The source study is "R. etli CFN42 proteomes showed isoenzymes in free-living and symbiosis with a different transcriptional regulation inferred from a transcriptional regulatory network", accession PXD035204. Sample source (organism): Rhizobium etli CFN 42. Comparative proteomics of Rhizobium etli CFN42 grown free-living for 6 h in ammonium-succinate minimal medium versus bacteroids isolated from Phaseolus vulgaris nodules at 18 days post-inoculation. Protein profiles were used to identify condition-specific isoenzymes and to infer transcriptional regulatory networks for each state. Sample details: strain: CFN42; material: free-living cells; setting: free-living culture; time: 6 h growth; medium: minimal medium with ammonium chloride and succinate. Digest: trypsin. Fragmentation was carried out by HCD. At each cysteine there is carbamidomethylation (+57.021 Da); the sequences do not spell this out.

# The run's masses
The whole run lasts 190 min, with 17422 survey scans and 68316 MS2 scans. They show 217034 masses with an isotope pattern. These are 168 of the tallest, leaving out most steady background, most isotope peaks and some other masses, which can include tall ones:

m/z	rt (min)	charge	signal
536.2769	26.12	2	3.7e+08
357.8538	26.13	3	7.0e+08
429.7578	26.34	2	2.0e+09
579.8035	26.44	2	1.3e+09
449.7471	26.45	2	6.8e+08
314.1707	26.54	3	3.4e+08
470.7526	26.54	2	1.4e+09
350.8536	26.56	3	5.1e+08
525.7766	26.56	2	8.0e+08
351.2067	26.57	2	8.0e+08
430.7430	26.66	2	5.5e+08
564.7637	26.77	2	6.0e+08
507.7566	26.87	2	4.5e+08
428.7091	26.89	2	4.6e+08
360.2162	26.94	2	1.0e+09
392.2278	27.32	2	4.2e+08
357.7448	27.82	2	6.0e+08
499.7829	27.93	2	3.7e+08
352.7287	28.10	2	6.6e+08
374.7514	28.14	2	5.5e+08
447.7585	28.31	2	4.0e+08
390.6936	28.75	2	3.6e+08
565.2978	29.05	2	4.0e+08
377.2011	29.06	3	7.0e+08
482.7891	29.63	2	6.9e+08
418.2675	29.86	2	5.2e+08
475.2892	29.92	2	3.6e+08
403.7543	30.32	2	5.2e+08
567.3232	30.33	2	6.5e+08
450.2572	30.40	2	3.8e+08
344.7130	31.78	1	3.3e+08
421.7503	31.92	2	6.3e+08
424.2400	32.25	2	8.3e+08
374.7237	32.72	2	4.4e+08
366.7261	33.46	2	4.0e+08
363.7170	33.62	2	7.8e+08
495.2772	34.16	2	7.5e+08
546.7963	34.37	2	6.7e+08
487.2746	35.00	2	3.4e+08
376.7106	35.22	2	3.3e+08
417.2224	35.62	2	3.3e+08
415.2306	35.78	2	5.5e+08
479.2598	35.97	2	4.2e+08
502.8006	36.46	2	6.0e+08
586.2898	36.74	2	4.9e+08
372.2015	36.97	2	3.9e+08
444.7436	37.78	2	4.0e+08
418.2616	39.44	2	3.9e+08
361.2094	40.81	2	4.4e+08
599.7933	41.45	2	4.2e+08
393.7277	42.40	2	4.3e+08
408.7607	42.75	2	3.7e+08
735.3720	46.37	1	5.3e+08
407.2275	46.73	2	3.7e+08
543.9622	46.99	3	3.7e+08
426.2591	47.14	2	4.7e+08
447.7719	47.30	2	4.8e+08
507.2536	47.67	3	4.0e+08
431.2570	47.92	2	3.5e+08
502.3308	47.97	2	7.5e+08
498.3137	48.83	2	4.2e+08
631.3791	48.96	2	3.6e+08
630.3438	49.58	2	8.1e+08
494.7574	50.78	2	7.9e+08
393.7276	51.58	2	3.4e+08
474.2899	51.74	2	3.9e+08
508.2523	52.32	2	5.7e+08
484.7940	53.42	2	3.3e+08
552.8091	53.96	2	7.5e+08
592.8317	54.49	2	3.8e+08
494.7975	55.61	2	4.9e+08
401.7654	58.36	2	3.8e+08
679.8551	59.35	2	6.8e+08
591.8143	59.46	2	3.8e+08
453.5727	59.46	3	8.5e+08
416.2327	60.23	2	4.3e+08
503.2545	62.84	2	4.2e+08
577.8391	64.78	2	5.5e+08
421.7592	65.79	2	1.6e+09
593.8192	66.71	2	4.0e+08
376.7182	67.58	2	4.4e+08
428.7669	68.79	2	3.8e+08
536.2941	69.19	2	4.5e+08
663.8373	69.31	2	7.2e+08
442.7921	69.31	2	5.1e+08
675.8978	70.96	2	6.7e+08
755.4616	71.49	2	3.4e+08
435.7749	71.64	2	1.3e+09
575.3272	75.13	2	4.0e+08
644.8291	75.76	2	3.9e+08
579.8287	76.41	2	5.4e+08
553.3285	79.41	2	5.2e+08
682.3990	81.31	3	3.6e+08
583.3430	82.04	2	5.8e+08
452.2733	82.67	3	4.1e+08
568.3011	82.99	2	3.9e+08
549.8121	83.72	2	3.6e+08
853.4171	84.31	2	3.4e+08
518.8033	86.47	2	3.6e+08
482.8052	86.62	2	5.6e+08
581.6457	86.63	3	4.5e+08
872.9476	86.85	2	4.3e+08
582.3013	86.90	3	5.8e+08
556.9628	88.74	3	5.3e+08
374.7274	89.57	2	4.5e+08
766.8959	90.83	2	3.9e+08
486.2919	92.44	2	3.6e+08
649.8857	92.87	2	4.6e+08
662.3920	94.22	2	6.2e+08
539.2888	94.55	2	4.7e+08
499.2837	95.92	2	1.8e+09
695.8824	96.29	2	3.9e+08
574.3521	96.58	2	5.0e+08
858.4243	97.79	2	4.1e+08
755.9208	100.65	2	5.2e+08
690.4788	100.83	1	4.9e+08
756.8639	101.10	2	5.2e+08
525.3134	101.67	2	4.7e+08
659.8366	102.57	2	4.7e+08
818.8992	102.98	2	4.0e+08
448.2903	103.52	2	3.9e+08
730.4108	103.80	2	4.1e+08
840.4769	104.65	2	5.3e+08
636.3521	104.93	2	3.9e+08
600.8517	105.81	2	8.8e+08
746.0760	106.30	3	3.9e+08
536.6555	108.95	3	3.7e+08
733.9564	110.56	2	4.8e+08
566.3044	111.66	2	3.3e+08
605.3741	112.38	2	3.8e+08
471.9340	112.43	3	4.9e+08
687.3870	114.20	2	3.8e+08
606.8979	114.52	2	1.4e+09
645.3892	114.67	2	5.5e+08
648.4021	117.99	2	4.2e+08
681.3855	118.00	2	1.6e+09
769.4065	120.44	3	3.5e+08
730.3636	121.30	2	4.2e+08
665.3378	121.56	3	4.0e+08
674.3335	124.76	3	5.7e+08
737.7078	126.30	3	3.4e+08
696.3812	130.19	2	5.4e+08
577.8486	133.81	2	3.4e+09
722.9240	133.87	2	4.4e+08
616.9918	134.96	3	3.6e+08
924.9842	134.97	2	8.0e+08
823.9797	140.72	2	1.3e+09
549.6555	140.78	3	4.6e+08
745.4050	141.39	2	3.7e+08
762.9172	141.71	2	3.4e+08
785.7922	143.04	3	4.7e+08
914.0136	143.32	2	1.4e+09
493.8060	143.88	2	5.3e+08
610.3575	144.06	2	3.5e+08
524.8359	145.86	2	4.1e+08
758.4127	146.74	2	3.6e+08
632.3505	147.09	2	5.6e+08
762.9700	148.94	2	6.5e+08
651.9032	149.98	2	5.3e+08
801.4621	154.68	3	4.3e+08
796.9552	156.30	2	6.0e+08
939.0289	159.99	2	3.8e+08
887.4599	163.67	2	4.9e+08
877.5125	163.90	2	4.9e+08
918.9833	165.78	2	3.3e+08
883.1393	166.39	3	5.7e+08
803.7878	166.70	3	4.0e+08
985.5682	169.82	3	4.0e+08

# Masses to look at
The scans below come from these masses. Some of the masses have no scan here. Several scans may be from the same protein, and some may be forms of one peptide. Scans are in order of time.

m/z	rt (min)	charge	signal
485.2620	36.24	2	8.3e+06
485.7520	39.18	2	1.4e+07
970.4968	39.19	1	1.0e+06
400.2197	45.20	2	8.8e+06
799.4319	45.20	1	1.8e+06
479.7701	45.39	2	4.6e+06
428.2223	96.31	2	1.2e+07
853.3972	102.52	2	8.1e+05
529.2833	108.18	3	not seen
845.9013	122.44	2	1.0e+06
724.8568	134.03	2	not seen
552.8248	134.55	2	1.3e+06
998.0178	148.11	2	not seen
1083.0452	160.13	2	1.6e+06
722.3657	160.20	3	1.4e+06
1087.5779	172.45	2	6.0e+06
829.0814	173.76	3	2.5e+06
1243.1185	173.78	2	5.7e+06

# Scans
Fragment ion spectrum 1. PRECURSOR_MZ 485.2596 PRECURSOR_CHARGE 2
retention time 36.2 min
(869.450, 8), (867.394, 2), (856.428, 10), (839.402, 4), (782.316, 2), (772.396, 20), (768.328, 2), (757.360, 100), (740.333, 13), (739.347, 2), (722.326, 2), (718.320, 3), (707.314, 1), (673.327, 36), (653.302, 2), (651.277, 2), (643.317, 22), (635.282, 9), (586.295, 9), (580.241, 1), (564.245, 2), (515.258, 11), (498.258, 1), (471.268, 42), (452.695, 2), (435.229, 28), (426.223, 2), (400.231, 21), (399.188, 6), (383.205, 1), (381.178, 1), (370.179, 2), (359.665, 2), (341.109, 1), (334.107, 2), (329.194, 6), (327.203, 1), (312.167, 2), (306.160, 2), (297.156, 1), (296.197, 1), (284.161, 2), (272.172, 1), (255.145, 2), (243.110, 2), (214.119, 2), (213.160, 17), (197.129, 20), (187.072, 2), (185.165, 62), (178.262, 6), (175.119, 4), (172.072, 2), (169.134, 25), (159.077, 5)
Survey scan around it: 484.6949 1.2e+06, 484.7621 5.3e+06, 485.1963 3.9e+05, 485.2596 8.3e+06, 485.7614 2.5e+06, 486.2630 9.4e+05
Possible sequences:
1. LVNGADAGPR: 99%
Peaks accounted for: 175.119 (y1); 272.172 (y2); 329.194 (y3); 400.231 (y4); 515.258 (y5); 586.295 (y6); 643.317 (y7); 757.360 (y8); 856.428 (y9); 213.160 (b2); 327.203 (b3); 255.145 (y2-NH3); 312.167 (y3-NH3); 383.205 (y4-NH3); 739.347 (y8-H2O); 740.333 (y8-NH3); 370.179 (y8-H2O++); 839.402 (y9-NH3); 185.165 (a2); 159.077 (int AD-CO); 172.072 (int NG); 187.072 (int AD); 214.119 (int VN); 243.110 (int NGA)
Probable co-eluting peptide: VPVSDPQAR, charge 2, m/z 484.76; its peaks: 197.129 (b2); 296.197 (b3); 471.268 (y4); 498.258 (b5); 673.327 (y6); 772.396 (y7); 869.450 (y8)

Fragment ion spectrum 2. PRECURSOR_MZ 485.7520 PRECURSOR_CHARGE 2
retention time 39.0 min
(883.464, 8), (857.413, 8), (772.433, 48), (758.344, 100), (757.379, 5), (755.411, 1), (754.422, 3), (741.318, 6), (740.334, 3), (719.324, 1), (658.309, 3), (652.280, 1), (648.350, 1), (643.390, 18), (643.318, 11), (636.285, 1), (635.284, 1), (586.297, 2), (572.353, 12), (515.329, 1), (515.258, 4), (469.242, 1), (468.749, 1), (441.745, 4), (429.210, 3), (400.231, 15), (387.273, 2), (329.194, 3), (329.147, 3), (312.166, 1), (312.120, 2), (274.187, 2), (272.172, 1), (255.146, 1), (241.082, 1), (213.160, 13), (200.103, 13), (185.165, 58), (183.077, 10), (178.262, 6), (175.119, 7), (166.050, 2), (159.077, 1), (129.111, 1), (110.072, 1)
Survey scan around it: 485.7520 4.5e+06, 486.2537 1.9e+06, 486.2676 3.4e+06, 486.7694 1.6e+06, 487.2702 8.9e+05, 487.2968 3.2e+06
Compared with scan 1, the neutral mass is about 0.98 Da heavier. Shared peaks include scan 1's b2, y1, y2, y3, y4, y5, y6 and y7. Shifted by that mass: scan 1's y8 to 758.344, y9 to 857.413.
Possible sequences:
1. LVN(+0.98)GADAGPR: 99%
Peaks accounted for: 175.119 (y1); 272.172 (y2); 329.194 (y3); 400.231 (y4); 515.258 (y5); 586.297 (y6); 643.318 (y7); 758.344 (y8); 857.413 (y9); 429.210 (y9++); 213.160 (b2); 255.146 (y2-NH3); 312.166 (y3-NH3); 740.334 (y8-H2O); 741.318 (y8-NH3); 185.165 (a2)

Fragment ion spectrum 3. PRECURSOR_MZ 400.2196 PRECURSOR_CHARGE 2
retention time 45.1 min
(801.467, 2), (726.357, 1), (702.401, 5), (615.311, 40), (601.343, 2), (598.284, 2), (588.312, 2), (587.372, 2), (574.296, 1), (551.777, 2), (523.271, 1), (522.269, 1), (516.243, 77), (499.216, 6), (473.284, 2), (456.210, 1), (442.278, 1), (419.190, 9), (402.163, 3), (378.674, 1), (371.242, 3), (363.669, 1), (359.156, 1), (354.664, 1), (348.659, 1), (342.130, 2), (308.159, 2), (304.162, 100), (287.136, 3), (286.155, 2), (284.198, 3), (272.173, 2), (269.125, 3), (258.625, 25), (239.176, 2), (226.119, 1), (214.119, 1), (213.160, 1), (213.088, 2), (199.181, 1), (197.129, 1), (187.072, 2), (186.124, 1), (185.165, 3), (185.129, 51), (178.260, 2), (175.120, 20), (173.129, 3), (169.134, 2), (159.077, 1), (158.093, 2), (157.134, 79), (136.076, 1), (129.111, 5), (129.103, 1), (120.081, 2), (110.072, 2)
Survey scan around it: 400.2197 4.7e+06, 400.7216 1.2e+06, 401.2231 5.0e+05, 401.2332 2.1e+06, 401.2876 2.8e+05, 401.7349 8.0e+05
Possible sequences:
1. AIVPDER: 99%
Peaks accounted for: 175.120 (y1); 304.162 (y2); 419.190 (y3); 516.243 (y4); 258.625 (y4++); 615.311 (y5); 308.159 (y5++); 185.129 (b2); 284.198 (b3); 158.093 (y1-NH3); 286.155 (y2-H2O); 287.136 (y2-NH3); 402.163 (y3-NH3); 499.216 (y4-NH3); 598.284 (y5-NH3); 157.134 (a2); 169.134 (int VP-CO); 185.165 (int IV-CO); 197.129 (int VP); 213.088 (int PD); 213.160 (int IV); 342.130 (int PDE)

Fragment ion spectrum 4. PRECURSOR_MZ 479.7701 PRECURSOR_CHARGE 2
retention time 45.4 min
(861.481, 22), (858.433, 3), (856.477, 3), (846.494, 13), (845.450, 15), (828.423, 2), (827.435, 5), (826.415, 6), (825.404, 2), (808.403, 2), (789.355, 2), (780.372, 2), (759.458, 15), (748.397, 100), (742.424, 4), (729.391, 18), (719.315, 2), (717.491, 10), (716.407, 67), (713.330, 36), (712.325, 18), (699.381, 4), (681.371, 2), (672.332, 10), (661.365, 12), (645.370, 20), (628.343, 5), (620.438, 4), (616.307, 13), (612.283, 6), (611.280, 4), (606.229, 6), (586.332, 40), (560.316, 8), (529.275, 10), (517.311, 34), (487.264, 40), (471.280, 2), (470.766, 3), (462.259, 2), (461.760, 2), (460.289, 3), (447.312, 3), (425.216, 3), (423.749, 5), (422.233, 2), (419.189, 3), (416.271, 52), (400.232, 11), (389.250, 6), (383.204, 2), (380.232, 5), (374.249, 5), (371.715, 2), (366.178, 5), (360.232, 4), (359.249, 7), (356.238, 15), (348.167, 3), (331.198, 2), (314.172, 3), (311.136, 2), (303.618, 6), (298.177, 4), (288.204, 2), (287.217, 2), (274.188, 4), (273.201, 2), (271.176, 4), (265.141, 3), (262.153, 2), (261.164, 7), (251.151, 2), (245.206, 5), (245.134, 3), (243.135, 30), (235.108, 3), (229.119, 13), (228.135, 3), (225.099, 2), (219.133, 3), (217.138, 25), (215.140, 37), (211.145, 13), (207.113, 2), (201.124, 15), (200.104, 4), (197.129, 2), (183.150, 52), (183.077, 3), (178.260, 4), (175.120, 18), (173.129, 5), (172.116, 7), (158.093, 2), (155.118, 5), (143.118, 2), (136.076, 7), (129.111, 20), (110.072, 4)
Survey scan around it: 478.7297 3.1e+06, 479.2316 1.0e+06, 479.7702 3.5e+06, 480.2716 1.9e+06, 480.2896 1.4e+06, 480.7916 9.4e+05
Possible sequences:
1. LEAQGATLR: 99%
Peaks accounted for: 175.120 (y1); 288.204 (y2); 389.250 (y3); 460.289 (y4); 517.311 (y5); 645.370 (y6); 716.407 (y7); 845.450 (y8); 243.135 (b2); 314.172 (b3); 158.093 (y1-NH3); 271.176 (y2-NH3); 628.343 (y6-NH3); 699.381 (y7-NH3); 827.435 (y8-H2O); 828.423 (y8-NH3); 215.140 (a2); 470.766 (prec-H2O++)

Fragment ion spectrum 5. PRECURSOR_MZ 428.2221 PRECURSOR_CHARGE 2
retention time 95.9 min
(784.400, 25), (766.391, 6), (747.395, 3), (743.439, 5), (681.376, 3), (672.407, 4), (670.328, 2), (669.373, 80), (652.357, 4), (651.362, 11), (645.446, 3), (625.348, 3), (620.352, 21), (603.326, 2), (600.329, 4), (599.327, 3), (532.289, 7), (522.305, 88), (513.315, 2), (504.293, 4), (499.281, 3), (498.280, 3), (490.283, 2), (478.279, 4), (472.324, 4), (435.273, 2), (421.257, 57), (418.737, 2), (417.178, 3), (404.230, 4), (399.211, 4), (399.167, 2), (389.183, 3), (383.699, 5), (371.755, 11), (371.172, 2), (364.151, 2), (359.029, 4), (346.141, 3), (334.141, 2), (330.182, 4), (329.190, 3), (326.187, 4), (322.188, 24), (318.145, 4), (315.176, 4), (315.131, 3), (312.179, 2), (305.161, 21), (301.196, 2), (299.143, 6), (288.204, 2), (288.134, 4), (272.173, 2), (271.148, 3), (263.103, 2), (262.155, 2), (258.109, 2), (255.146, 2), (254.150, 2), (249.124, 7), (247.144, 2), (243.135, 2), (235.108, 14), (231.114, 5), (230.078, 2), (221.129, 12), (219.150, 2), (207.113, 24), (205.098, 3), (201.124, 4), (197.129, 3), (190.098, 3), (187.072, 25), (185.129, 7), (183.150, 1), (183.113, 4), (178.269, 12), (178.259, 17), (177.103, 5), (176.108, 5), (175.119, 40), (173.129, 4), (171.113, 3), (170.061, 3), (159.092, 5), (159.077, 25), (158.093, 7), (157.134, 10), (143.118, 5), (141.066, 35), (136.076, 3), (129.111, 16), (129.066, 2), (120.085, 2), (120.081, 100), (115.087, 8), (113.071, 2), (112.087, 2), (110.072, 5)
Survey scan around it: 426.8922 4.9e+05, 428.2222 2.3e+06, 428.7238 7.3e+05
Possible sequences:
1. ADFTVFR: 99%
Peaks accounted for: 175.119 (y1); 322.188 (y2); 421.257 (y3); 522.305 (y4); 669.373 (y5); 784.400 (y6); 187.072 (b2); 334.141 (b3); 158.093 (y1-NH3); 305.161 (y2-NH3); 404.230 (y3-NH3); 504.293 (y4-H2O); 651.362 (y5-H2O); 326.187 (y5-H2O++); 766.391 (y6-H2O); 383.699 (y6-H2O++); 417.178 (b4-H2O); 159.077 (a2); 173.129 (int TV-CO); 183.113 (int TV-H2O); 201.124 (int TV); 219.150 (int VF-CO); 221.129 (int FT-CO); 231.114 (int FT-H2O); 235.108 (int DF-CO); 247.144 (int VF); 249.124 (int FT); 263.103 (int DF); 346.141 (int DFT-H2O); 364.151 (int DFT); 112.087 (imm R-NH3); 120.081 (imm F)

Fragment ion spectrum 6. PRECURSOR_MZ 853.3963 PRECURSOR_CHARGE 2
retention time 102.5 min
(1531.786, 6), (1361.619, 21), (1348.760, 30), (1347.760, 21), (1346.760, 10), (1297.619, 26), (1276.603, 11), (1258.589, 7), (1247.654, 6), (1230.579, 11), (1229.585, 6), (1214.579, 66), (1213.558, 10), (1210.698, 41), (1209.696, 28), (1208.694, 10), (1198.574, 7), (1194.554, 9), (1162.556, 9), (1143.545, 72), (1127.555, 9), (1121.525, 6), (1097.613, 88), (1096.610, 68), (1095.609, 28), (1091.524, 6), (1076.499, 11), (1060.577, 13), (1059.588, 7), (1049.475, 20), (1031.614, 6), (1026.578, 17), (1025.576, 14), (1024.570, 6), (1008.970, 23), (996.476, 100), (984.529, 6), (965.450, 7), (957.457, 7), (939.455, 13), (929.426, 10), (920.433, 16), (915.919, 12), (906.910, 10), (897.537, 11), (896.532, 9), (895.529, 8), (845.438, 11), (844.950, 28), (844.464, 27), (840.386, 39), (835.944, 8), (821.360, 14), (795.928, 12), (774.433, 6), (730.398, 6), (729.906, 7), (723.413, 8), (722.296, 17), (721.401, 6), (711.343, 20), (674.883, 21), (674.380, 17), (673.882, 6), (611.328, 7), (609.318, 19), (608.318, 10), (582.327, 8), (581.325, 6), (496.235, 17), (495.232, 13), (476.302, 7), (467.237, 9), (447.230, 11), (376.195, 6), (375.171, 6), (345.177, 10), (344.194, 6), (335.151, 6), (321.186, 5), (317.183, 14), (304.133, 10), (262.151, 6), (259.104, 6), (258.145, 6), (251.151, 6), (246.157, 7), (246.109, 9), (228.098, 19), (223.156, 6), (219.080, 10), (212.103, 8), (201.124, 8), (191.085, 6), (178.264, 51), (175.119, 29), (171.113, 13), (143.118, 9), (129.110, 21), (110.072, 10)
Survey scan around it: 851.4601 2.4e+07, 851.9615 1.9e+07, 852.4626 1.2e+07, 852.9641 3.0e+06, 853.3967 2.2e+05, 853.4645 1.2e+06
Possible sequences:
1. STGVM(+15.99)AFGVETYANSR: 99%
Peaks accounted for: 175.119 (y1); 262.151 (y2); 376.195 (y3); 447.230 (y4); 711.343 (y6); 840.386 (y7); 939.455 (y8); 996.476 (y9); 1143.545 (y10); 1214.579 (y11); 1361.619 (y12); 246.109 (b3); 345.177 (b4); 1297.619 (y12-CH4SO); 228.098 (b3-H2O); 317.183 (a4); 258.145 (int TGV); 304.133 (int GVM(+15.99)); 375.171 (int GVM(+15.99)A)

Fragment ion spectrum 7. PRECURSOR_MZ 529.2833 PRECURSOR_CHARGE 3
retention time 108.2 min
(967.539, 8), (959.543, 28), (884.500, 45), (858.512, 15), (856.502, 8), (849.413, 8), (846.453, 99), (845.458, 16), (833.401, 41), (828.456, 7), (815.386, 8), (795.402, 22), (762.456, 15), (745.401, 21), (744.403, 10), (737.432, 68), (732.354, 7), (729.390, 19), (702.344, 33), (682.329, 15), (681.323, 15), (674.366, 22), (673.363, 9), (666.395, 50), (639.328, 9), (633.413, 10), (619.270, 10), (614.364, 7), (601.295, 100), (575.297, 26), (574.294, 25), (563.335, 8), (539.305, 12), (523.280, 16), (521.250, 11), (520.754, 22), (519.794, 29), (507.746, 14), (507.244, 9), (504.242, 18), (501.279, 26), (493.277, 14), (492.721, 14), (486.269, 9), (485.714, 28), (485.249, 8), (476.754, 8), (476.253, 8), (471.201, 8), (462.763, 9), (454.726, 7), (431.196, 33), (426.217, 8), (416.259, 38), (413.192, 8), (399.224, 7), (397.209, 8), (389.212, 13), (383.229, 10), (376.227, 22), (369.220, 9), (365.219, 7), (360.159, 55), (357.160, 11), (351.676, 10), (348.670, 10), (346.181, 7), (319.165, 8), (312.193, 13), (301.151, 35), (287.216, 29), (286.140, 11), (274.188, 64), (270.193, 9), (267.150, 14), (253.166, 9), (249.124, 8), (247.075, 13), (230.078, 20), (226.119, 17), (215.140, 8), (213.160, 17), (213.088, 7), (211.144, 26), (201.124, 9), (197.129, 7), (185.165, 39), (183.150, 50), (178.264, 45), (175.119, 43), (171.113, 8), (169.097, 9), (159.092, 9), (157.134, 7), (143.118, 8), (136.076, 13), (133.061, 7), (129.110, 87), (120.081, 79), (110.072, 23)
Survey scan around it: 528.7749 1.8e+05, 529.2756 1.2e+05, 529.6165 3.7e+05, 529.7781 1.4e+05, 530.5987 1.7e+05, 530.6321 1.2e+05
Possible sequences:
1. LRPALDAFTPDDVR: 99%
Peaks accounted for: 175.119 (y1); 274.188 (y2); 389.212 (y3); 504.242 (y4); 601.295 (y5); 301.151 (y5++); 702.344 (y6); 351.676 (y6++); 849.413 (y7); 270.193 (b2); 666.395 (b6); 737.432 (b7); 369.220 (b7++); 884.500 (b8); 493.277 (b9++); 253.166 (b2-NH3); 967.539 (b9-H2O); 856.502 (a8); 523.280 (prec-H2O+++); 397.209 (int PALD); 120.081 (imm F)

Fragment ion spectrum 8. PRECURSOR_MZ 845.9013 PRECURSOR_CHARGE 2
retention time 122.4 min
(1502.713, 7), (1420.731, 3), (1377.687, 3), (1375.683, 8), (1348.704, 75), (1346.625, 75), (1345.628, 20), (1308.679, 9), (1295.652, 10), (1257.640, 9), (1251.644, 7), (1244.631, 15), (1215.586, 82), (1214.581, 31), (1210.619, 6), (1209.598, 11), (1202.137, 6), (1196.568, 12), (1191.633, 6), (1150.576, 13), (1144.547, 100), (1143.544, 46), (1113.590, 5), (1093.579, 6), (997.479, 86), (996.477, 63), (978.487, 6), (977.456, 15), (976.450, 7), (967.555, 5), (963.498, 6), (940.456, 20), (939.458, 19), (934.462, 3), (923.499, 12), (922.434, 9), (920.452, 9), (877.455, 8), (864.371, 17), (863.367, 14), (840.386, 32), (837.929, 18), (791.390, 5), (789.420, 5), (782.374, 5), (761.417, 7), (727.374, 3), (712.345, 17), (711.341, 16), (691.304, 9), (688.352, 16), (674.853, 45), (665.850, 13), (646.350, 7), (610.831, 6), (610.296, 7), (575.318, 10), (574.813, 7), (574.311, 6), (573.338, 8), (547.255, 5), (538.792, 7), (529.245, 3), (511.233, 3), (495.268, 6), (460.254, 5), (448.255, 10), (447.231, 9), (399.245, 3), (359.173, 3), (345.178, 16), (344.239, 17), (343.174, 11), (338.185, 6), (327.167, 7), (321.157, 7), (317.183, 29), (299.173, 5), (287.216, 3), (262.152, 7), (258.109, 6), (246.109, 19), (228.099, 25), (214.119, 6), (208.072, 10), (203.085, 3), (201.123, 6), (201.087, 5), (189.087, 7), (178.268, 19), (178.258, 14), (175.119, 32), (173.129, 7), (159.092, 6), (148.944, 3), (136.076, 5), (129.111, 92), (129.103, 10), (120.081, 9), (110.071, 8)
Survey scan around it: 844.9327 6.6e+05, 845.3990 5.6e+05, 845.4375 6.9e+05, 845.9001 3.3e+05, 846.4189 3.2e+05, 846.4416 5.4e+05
Possible sequences:
1. STGVMAFGVETYANSR via the M+1 peak: 99%
Peaks accounted for: 175.119 (y1); 262.152 (y2); 447.231 (y4); 610.296 (y5); 711.341 (y6); 840.386 (y7); 939.458 (y8); 996.477 (y9); 1143.544 (y10); 1214.581 (y11); 1345.628 (y12); 189.087 (b2); 246.109 (b3); 345.178 (b4); 547.255 (b6); 922.434 (y8-NH3); 1196.568 (y11-H2O); 228.099 (b3-H2O); 327.167 (b4-H2O); 529.245 (b6-H2O); 317.183 (a4); 359.173 (int GVMA); 120.081 (imm F); 136.076 (imm Y); 712.345 (y6 13C); 940.456 (y8 13C); 997.479 (y9 13C); 1144.547 (y10 13C); 1215.586 (y11 13C); 1346.625 (y12 13C)

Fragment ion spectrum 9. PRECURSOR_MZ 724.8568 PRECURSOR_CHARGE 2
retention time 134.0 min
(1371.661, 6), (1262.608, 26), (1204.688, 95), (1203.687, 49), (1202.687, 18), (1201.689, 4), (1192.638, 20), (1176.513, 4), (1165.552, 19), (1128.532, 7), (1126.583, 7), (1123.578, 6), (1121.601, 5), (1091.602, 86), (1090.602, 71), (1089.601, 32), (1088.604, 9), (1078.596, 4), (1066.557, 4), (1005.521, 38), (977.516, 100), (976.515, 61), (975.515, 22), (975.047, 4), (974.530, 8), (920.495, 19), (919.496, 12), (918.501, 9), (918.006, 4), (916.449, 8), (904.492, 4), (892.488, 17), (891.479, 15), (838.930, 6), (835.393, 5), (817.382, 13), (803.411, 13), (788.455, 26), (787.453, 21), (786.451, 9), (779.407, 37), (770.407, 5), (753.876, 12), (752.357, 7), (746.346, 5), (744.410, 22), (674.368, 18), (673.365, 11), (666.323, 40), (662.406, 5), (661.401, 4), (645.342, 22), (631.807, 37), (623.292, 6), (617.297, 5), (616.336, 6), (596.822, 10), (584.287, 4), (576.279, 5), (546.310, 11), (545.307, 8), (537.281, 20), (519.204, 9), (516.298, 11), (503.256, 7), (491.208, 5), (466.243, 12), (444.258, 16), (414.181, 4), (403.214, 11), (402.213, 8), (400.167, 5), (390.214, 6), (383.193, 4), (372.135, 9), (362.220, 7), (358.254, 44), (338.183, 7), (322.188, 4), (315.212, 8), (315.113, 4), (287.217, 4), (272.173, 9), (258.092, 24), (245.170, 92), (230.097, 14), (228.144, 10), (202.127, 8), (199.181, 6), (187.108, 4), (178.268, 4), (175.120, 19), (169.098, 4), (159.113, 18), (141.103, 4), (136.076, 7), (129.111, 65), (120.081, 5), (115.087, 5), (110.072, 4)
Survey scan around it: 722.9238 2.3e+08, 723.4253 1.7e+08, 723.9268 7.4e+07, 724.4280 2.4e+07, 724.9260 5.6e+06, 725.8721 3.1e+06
Possible sequences:
1. SVPCNFVEIMPR: 99%
Peaks accounted for: 175.120 (y1); 272.173 (y2); 403.214 (y3); 516.298 (y4); 645.342 (y5); 744.410 (y6); 891.479 (y7); 1005.521 (y8); 1165.552 (y9); 1262.608 (y10); 631.807 (y10++); 187.108 (b2); 623.292 (y10-NH3++); 169.098 (b2-H2O); 159.113 (a2); 120.081 (imm F); 892.488 (y7 13C)

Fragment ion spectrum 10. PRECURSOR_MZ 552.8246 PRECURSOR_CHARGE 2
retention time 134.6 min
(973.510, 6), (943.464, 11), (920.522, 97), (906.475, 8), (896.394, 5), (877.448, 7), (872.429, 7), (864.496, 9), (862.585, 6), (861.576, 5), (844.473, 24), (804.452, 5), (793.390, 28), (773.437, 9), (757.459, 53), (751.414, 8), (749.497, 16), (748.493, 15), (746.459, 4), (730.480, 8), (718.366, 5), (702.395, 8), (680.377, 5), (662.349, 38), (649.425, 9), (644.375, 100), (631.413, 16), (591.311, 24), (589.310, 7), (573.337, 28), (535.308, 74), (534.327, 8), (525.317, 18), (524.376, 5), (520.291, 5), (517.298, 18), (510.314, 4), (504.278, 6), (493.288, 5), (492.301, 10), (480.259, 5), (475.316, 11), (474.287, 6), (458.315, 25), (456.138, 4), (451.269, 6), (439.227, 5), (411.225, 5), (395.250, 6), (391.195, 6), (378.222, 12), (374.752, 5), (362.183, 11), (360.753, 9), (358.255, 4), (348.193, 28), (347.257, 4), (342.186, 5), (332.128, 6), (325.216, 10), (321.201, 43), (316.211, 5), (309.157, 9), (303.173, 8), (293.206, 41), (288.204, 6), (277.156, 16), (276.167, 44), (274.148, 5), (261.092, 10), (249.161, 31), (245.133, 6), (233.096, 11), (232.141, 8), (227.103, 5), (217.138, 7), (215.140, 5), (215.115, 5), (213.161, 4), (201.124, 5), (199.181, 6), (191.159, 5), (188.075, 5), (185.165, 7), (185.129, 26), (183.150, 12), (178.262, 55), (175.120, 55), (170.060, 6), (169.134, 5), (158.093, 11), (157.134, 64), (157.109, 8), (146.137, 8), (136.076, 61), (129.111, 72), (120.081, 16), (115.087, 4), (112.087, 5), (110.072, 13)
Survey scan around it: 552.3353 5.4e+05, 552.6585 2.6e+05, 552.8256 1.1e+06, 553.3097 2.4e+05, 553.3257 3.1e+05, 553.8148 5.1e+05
Possible sequences:
1. AIYLADGLLR: 99%
Peaks accounted for: 175.120 (y1); 288.204 (y2); 458.315 (y4); 573.337 (y5); 644.375 (y6); 757.459 (y7); 920.522 (y8); 185.129 (b2); 348.193 (b3); 157.109 (y1-H2O); 158.093 (y1-NH3); 157.134 (a2); 112.087 (imm R-NH3); 136.076 (imm Y)

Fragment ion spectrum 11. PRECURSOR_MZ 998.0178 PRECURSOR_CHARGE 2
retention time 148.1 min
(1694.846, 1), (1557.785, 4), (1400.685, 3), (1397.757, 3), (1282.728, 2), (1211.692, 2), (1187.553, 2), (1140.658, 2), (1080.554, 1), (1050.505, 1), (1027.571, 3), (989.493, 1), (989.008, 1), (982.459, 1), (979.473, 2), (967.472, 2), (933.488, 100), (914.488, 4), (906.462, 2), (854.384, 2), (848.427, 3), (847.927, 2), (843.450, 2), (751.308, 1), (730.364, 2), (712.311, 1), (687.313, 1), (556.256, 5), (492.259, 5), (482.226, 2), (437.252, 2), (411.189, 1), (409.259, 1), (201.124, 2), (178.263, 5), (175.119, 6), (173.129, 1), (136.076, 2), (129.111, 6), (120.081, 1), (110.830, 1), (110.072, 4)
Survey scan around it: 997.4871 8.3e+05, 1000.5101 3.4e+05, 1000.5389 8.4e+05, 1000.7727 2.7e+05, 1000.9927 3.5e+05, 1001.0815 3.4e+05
Possible sequences:
1. SIVHCDAALLALGGASWPR via the M+1 peak: 99%
Peaks accounted for: 175.119 (y1); 730.364 (y7); 843.450 (y8); 914.488 (y9); 1027.571 (y10); 1140.658 (y11); 1211.692 (y12); 1282.728 (y13); 1397.757 (y14); 1557.785 (y15); 1694.846 (y16); 847.927 (y16++); 201.124 (b2); 437.252 (b4); 712.311 (b6); 854.384 (b8); 967.472 (b9); 1080.554 (b10); 173.129 (a2); 409.259 (a4); 989.008 (prec-NH3++); 110.072 (imm H); 848.427 (y16++ 13C)

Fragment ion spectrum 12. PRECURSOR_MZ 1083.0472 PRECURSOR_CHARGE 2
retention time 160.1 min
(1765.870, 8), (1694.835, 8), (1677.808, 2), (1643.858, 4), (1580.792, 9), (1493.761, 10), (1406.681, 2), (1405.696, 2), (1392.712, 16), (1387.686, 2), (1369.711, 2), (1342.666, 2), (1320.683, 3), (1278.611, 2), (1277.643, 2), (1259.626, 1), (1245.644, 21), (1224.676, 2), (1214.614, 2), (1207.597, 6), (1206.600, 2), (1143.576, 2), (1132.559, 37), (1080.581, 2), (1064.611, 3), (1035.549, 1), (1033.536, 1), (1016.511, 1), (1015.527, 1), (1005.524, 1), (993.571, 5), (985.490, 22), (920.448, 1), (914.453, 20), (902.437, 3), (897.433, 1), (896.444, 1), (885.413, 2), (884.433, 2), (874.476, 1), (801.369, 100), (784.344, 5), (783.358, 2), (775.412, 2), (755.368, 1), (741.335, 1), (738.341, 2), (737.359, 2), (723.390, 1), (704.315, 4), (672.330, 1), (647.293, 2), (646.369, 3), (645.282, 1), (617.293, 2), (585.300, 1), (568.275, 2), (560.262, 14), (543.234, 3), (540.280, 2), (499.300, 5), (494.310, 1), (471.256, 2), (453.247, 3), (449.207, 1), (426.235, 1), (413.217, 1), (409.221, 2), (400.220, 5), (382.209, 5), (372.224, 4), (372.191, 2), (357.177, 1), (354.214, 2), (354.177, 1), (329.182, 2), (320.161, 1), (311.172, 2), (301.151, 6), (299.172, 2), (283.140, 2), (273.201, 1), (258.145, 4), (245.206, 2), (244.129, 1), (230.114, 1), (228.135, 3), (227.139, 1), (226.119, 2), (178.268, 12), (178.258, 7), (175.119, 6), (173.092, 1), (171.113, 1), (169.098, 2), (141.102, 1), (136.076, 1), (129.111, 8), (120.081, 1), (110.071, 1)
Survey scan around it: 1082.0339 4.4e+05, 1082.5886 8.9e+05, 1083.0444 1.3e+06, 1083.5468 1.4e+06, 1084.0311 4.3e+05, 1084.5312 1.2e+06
Possible sequences:
1. ATAGVANSTFIFALPGSPGACR: 99%
Peaks accounted for: 175.119 (y1); 560.262 (y5); 647.293 (y6); 704.315 (y7); 801.369 (y8); 914.453 (y9); 985.490 (y10); 1132.559 (y11); 1245.644 (y12); 1392.712 (y13); 1493.761 (y14); 1580.792 (y15); 1694.835 (y16); 1765.870 (y17); 173.092 (b2); 244.129 (b3); 301.151 (b4); 400.220 (b5); 471.256 (b6); 585.300 (b7); 672.330 (b8); 920.448 (b10); 1033.536 (b11); 543.234 (y5-NH3); 783.358 (y8-H2O); 784.344 (y8-NH3); 896.444 (y9-H2O); 897.433 (y9-NH3); 1677.808 (y16-NH3); 226.119 (b3-H2O); 283.140 (b4-H2O); 382.209 (b5-H2O); 453.247 (b6-H2O); 568.275 (b7-NH3); 755.368 (b9-H2O); 902.437 (b10-H2O); 1015.527 (b11-H2O); 1016.511 (b11-NH3); 372.224 (a5); 171.113 (int VA); 228.135 (int AGV); 230.114 (int TAG); 299.172 (int AGVA); 329.182 (int TAGV); 372.191 (int VANS); 120.081 (imm F)
Probable co-eluting peptide: VYGLDNVQAGEM(+15.99)VEFPGGIR, charge 2, m/z 1084.03; its peaks: 320.161 (b3); 499.300 (y5); 646.369 (y6); 775.412 (y7); 874.476 (y8); 1278.611 (y12); 1406.681 (y13)

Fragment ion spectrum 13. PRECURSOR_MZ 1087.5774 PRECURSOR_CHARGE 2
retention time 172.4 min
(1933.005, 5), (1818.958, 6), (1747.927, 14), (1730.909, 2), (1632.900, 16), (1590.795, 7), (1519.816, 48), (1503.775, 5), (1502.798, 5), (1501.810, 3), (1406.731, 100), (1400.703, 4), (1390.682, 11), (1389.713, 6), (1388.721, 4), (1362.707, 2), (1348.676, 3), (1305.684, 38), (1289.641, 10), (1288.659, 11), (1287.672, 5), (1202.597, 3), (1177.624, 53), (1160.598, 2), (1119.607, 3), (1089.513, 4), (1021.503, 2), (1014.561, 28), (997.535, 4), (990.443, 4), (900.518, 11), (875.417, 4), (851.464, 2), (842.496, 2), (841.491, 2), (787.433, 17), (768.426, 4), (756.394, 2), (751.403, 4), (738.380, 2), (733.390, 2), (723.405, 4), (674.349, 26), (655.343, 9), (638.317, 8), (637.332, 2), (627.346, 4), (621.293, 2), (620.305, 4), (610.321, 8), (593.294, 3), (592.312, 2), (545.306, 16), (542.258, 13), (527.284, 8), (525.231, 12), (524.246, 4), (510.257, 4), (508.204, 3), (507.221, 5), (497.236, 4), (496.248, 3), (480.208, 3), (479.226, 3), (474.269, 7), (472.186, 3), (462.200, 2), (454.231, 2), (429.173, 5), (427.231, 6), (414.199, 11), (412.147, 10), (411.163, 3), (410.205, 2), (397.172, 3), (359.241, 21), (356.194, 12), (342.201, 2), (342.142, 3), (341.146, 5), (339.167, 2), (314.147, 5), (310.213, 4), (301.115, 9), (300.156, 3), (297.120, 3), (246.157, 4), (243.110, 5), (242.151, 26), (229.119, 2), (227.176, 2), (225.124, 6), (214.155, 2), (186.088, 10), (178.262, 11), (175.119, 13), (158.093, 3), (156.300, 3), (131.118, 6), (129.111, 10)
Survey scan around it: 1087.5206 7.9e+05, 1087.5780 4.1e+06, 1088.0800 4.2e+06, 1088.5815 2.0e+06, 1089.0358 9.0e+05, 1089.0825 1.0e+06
Possible sequences:
1. LQNADLLTQYNLIEADLAR: 99%
Peaks accounted for: 175.119 (y1); 246.157 (y2); 359.241 (y3); 474.269 (y4); 545.306 (y5); 674.349 (y6); 787.433 (y7); 900.518 (y8); 1014.561 (y9); 1177.624 (y10); 1305.684 (y11); 1406.731 (y12); 1519.816 (y13); 1632.900 (y14); 1747.927 (y15); 1818.958 (y16); 1933.005 (y17); 242.151 (b2); 356.194 (b3); 427.231 (b4); 542.258 (b5); 655.343 (b6); 768.426 (b7); 997.535 (b9); 1160.598 (b10); 158.093 (y1-NH3); 1287.672 (y11-H2O); 1288.659 (y11-NH3); 1388.721 (y12-H2O); 1389.713 (y12-NH3); 1501.810 (y13-H2O); 1502.798 (y13-NH3); 1730.909 (y15-NH3); 225.124 (b2-NH3); 339.167 (b3-NH3); 410.205 (b4-NH3); 524.246 (b5-H2O); 525.231 (b5-NH3); 637.332 (b6-H2O); 638.317 (b6-NH3); 751.403 (b7-NH3); 851.464 (b8-H2O); 214.155 (a2); 627.346 (a6); 186.088 (int NA); 227.176 (int LL); 229.119 (int DL); 243.110 (int QN); 300.156 (int ADL); 301.115 (int NAD); 314.147 (int QNA); 342.201 (int DLL); 414.199 (int NADL); 429.173 (int QNAD); 507.221 (int TQYN)

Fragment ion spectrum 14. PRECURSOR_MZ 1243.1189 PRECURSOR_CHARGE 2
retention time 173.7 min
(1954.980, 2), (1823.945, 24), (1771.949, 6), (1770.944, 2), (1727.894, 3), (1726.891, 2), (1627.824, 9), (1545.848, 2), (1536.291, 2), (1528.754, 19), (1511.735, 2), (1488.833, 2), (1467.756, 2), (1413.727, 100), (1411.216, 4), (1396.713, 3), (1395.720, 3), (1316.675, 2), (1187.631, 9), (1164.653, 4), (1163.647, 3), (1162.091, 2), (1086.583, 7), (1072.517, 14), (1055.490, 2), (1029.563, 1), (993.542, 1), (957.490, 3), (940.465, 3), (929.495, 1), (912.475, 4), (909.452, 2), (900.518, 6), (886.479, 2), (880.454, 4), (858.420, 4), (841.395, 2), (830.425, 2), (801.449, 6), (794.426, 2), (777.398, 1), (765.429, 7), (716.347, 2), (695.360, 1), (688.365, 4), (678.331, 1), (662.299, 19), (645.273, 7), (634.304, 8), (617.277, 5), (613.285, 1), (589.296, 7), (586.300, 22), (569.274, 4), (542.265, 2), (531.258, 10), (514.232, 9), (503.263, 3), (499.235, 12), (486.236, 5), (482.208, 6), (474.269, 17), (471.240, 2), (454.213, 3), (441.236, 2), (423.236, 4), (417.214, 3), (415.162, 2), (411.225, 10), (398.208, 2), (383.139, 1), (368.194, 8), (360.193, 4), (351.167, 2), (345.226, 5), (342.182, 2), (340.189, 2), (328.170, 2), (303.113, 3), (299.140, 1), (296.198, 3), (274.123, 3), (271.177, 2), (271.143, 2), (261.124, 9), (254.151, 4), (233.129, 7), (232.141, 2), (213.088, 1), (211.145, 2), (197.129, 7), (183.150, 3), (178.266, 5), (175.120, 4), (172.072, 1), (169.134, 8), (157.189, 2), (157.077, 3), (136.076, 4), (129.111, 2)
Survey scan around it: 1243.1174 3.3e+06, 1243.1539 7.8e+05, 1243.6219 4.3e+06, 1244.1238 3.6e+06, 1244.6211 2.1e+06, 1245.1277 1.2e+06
Possible sequences:
1. YPVGNMPVVDPETGEVLVDELGR: 99%
Peaks accounted for: 175.120 (y1); 232.141 (y2); 345.226 (y3); 474.269 (y4); 589.296 (y5); 688.365 (y6); 801.449 (y7); 900.518 (y8); 1029.563 (y9); 1086.583 (y10); 1187.631 (y11); 1316.675 (y12); 1413.727 (y13); 1528.754 (y14); 1627.824 (y15); 1726.891 (y16); 1823.945 (y17); 912.475 (y17++); 1954.980 (y18); 261.124 (b2); 360.193 (b3); 417.214 (b4); 531.258 (b5); 662.299 (b6); 858.420 (b8); 957.490 (b9); 1072.517 (b10); 1395.720 (y13-H2O); 1511.735 (y14-NH3); 342.182 (b3-H2O); 514.232 (b5-NH3); 645.273 (b6-NH3); 841.395 (b8-NH3); 940.465 (b9-NH3); 1055.490 (b10-NH3); 233.129 (a2); 503.263 (a5); 634.304 (a6); 830.425 (a8); 929.495 (a9); 169.134 (int PV-CO); 172.072 (int GN); 197.129 (int PV); 213.088 (int DP); 254.151 (int PVG); 271.143 (int VGN); 296.198 (int PVV); 303.113 (int GNM); 328.170 (int MPV); 368.194 (int PVGN); 411.225 (int PVVD); 499.235 (int PVGNM); 613.285 (int PETGEV); 136.076 (imm Y); 1396.713 (y13-H2O 13C); 1727.894 (y16 13C)

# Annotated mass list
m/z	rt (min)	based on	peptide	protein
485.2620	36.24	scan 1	LVNGADAGPR	Sarcosine dehydrogenase protein (Q2K078)
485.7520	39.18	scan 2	LVN(+0.98)GADAGPR	Sarcosine dehydrogenase protein (Q2K078)
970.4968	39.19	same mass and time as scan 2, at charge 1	LVN(+0.98)GADAGPR	Sarcosine dehydrogenase protein (Q2K078)
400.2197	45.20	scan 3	AIVPDER	moaB
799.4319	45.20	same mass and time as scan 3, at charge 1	AIVPDER	moaB
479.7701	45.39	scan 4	LEAQGATLR	Dehydrogenase protein (Q2K3W0)
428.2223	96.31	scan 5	ADFTVFR	Sarcosine dehydrogenase protein (Q2K078)
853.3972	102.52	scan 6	STGVM(+15.99)AFGVETYANSR	Sarcosine dehydrogenase protein (Q2K078)
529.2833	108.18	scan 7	LRPALDAFTPDDVR	Dehydrogenase protein (Q2K3W0)
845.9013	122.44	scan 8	STGVMAFGVETYANSR via the M+1 peak	Sarcosine dehydrogenase protein (Q2K078)
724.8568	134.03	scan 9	SVPCNFVEIMPR	moaB
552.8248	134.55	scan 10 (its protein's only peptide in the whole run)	AIYLADGLLR	Hypothetical conserved protein (Q2K8N1) (rests on one peptide)
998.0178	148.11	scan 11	SIVHCDAALLALGGASWPR via the M+1 peak	Dehydrogenase protein (Q2K3W0)
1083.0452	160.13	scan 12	ATAGVANSTFIFALPGSPGACR	moaB
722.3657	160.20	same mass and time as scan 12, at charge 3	ATAGVANSTFIFALPGSPGACR	moaB
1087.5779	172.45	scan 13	LQNADLLTQYNLIEADLAR	Sarcosine dehydrogenase protein (Q2K078)
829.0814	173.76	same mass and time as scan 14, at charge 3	YPVGNMPVVDPETGEVLVDELGR	Sarcosine dehydrogenase protein (Q2K078)
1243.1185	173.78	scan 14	YPVGNMPVVDPETGEVLVDELGR	Sarcosine dehydrogenase protein (Q2K078)

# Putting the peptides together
- Scans 1, 2, 5, 6, 8, 13 and 14: 5 peptides of Sarcosine dehydrogenase protein (RHE_PE00084, Q2K078). These scans cover residues 560-566, 573-582, 682-697, 705-723 and 767-789 of its 853 residues.
- Scans 3, 9 and 12: 3 peptides of Molybdenum cofactor biosynthesis protein B (moaB, Q2KBV3). These scans cover residues 50-56, 125-146 and 161-172 of its 183 residues.
- Scans 4, 7 and 11: 3 peptides of Dehydrogenase protein (RHE_CH03721, Q2K3W0). These scans cover residues 72-85, 121-129 and 151-169 of its 402 residues.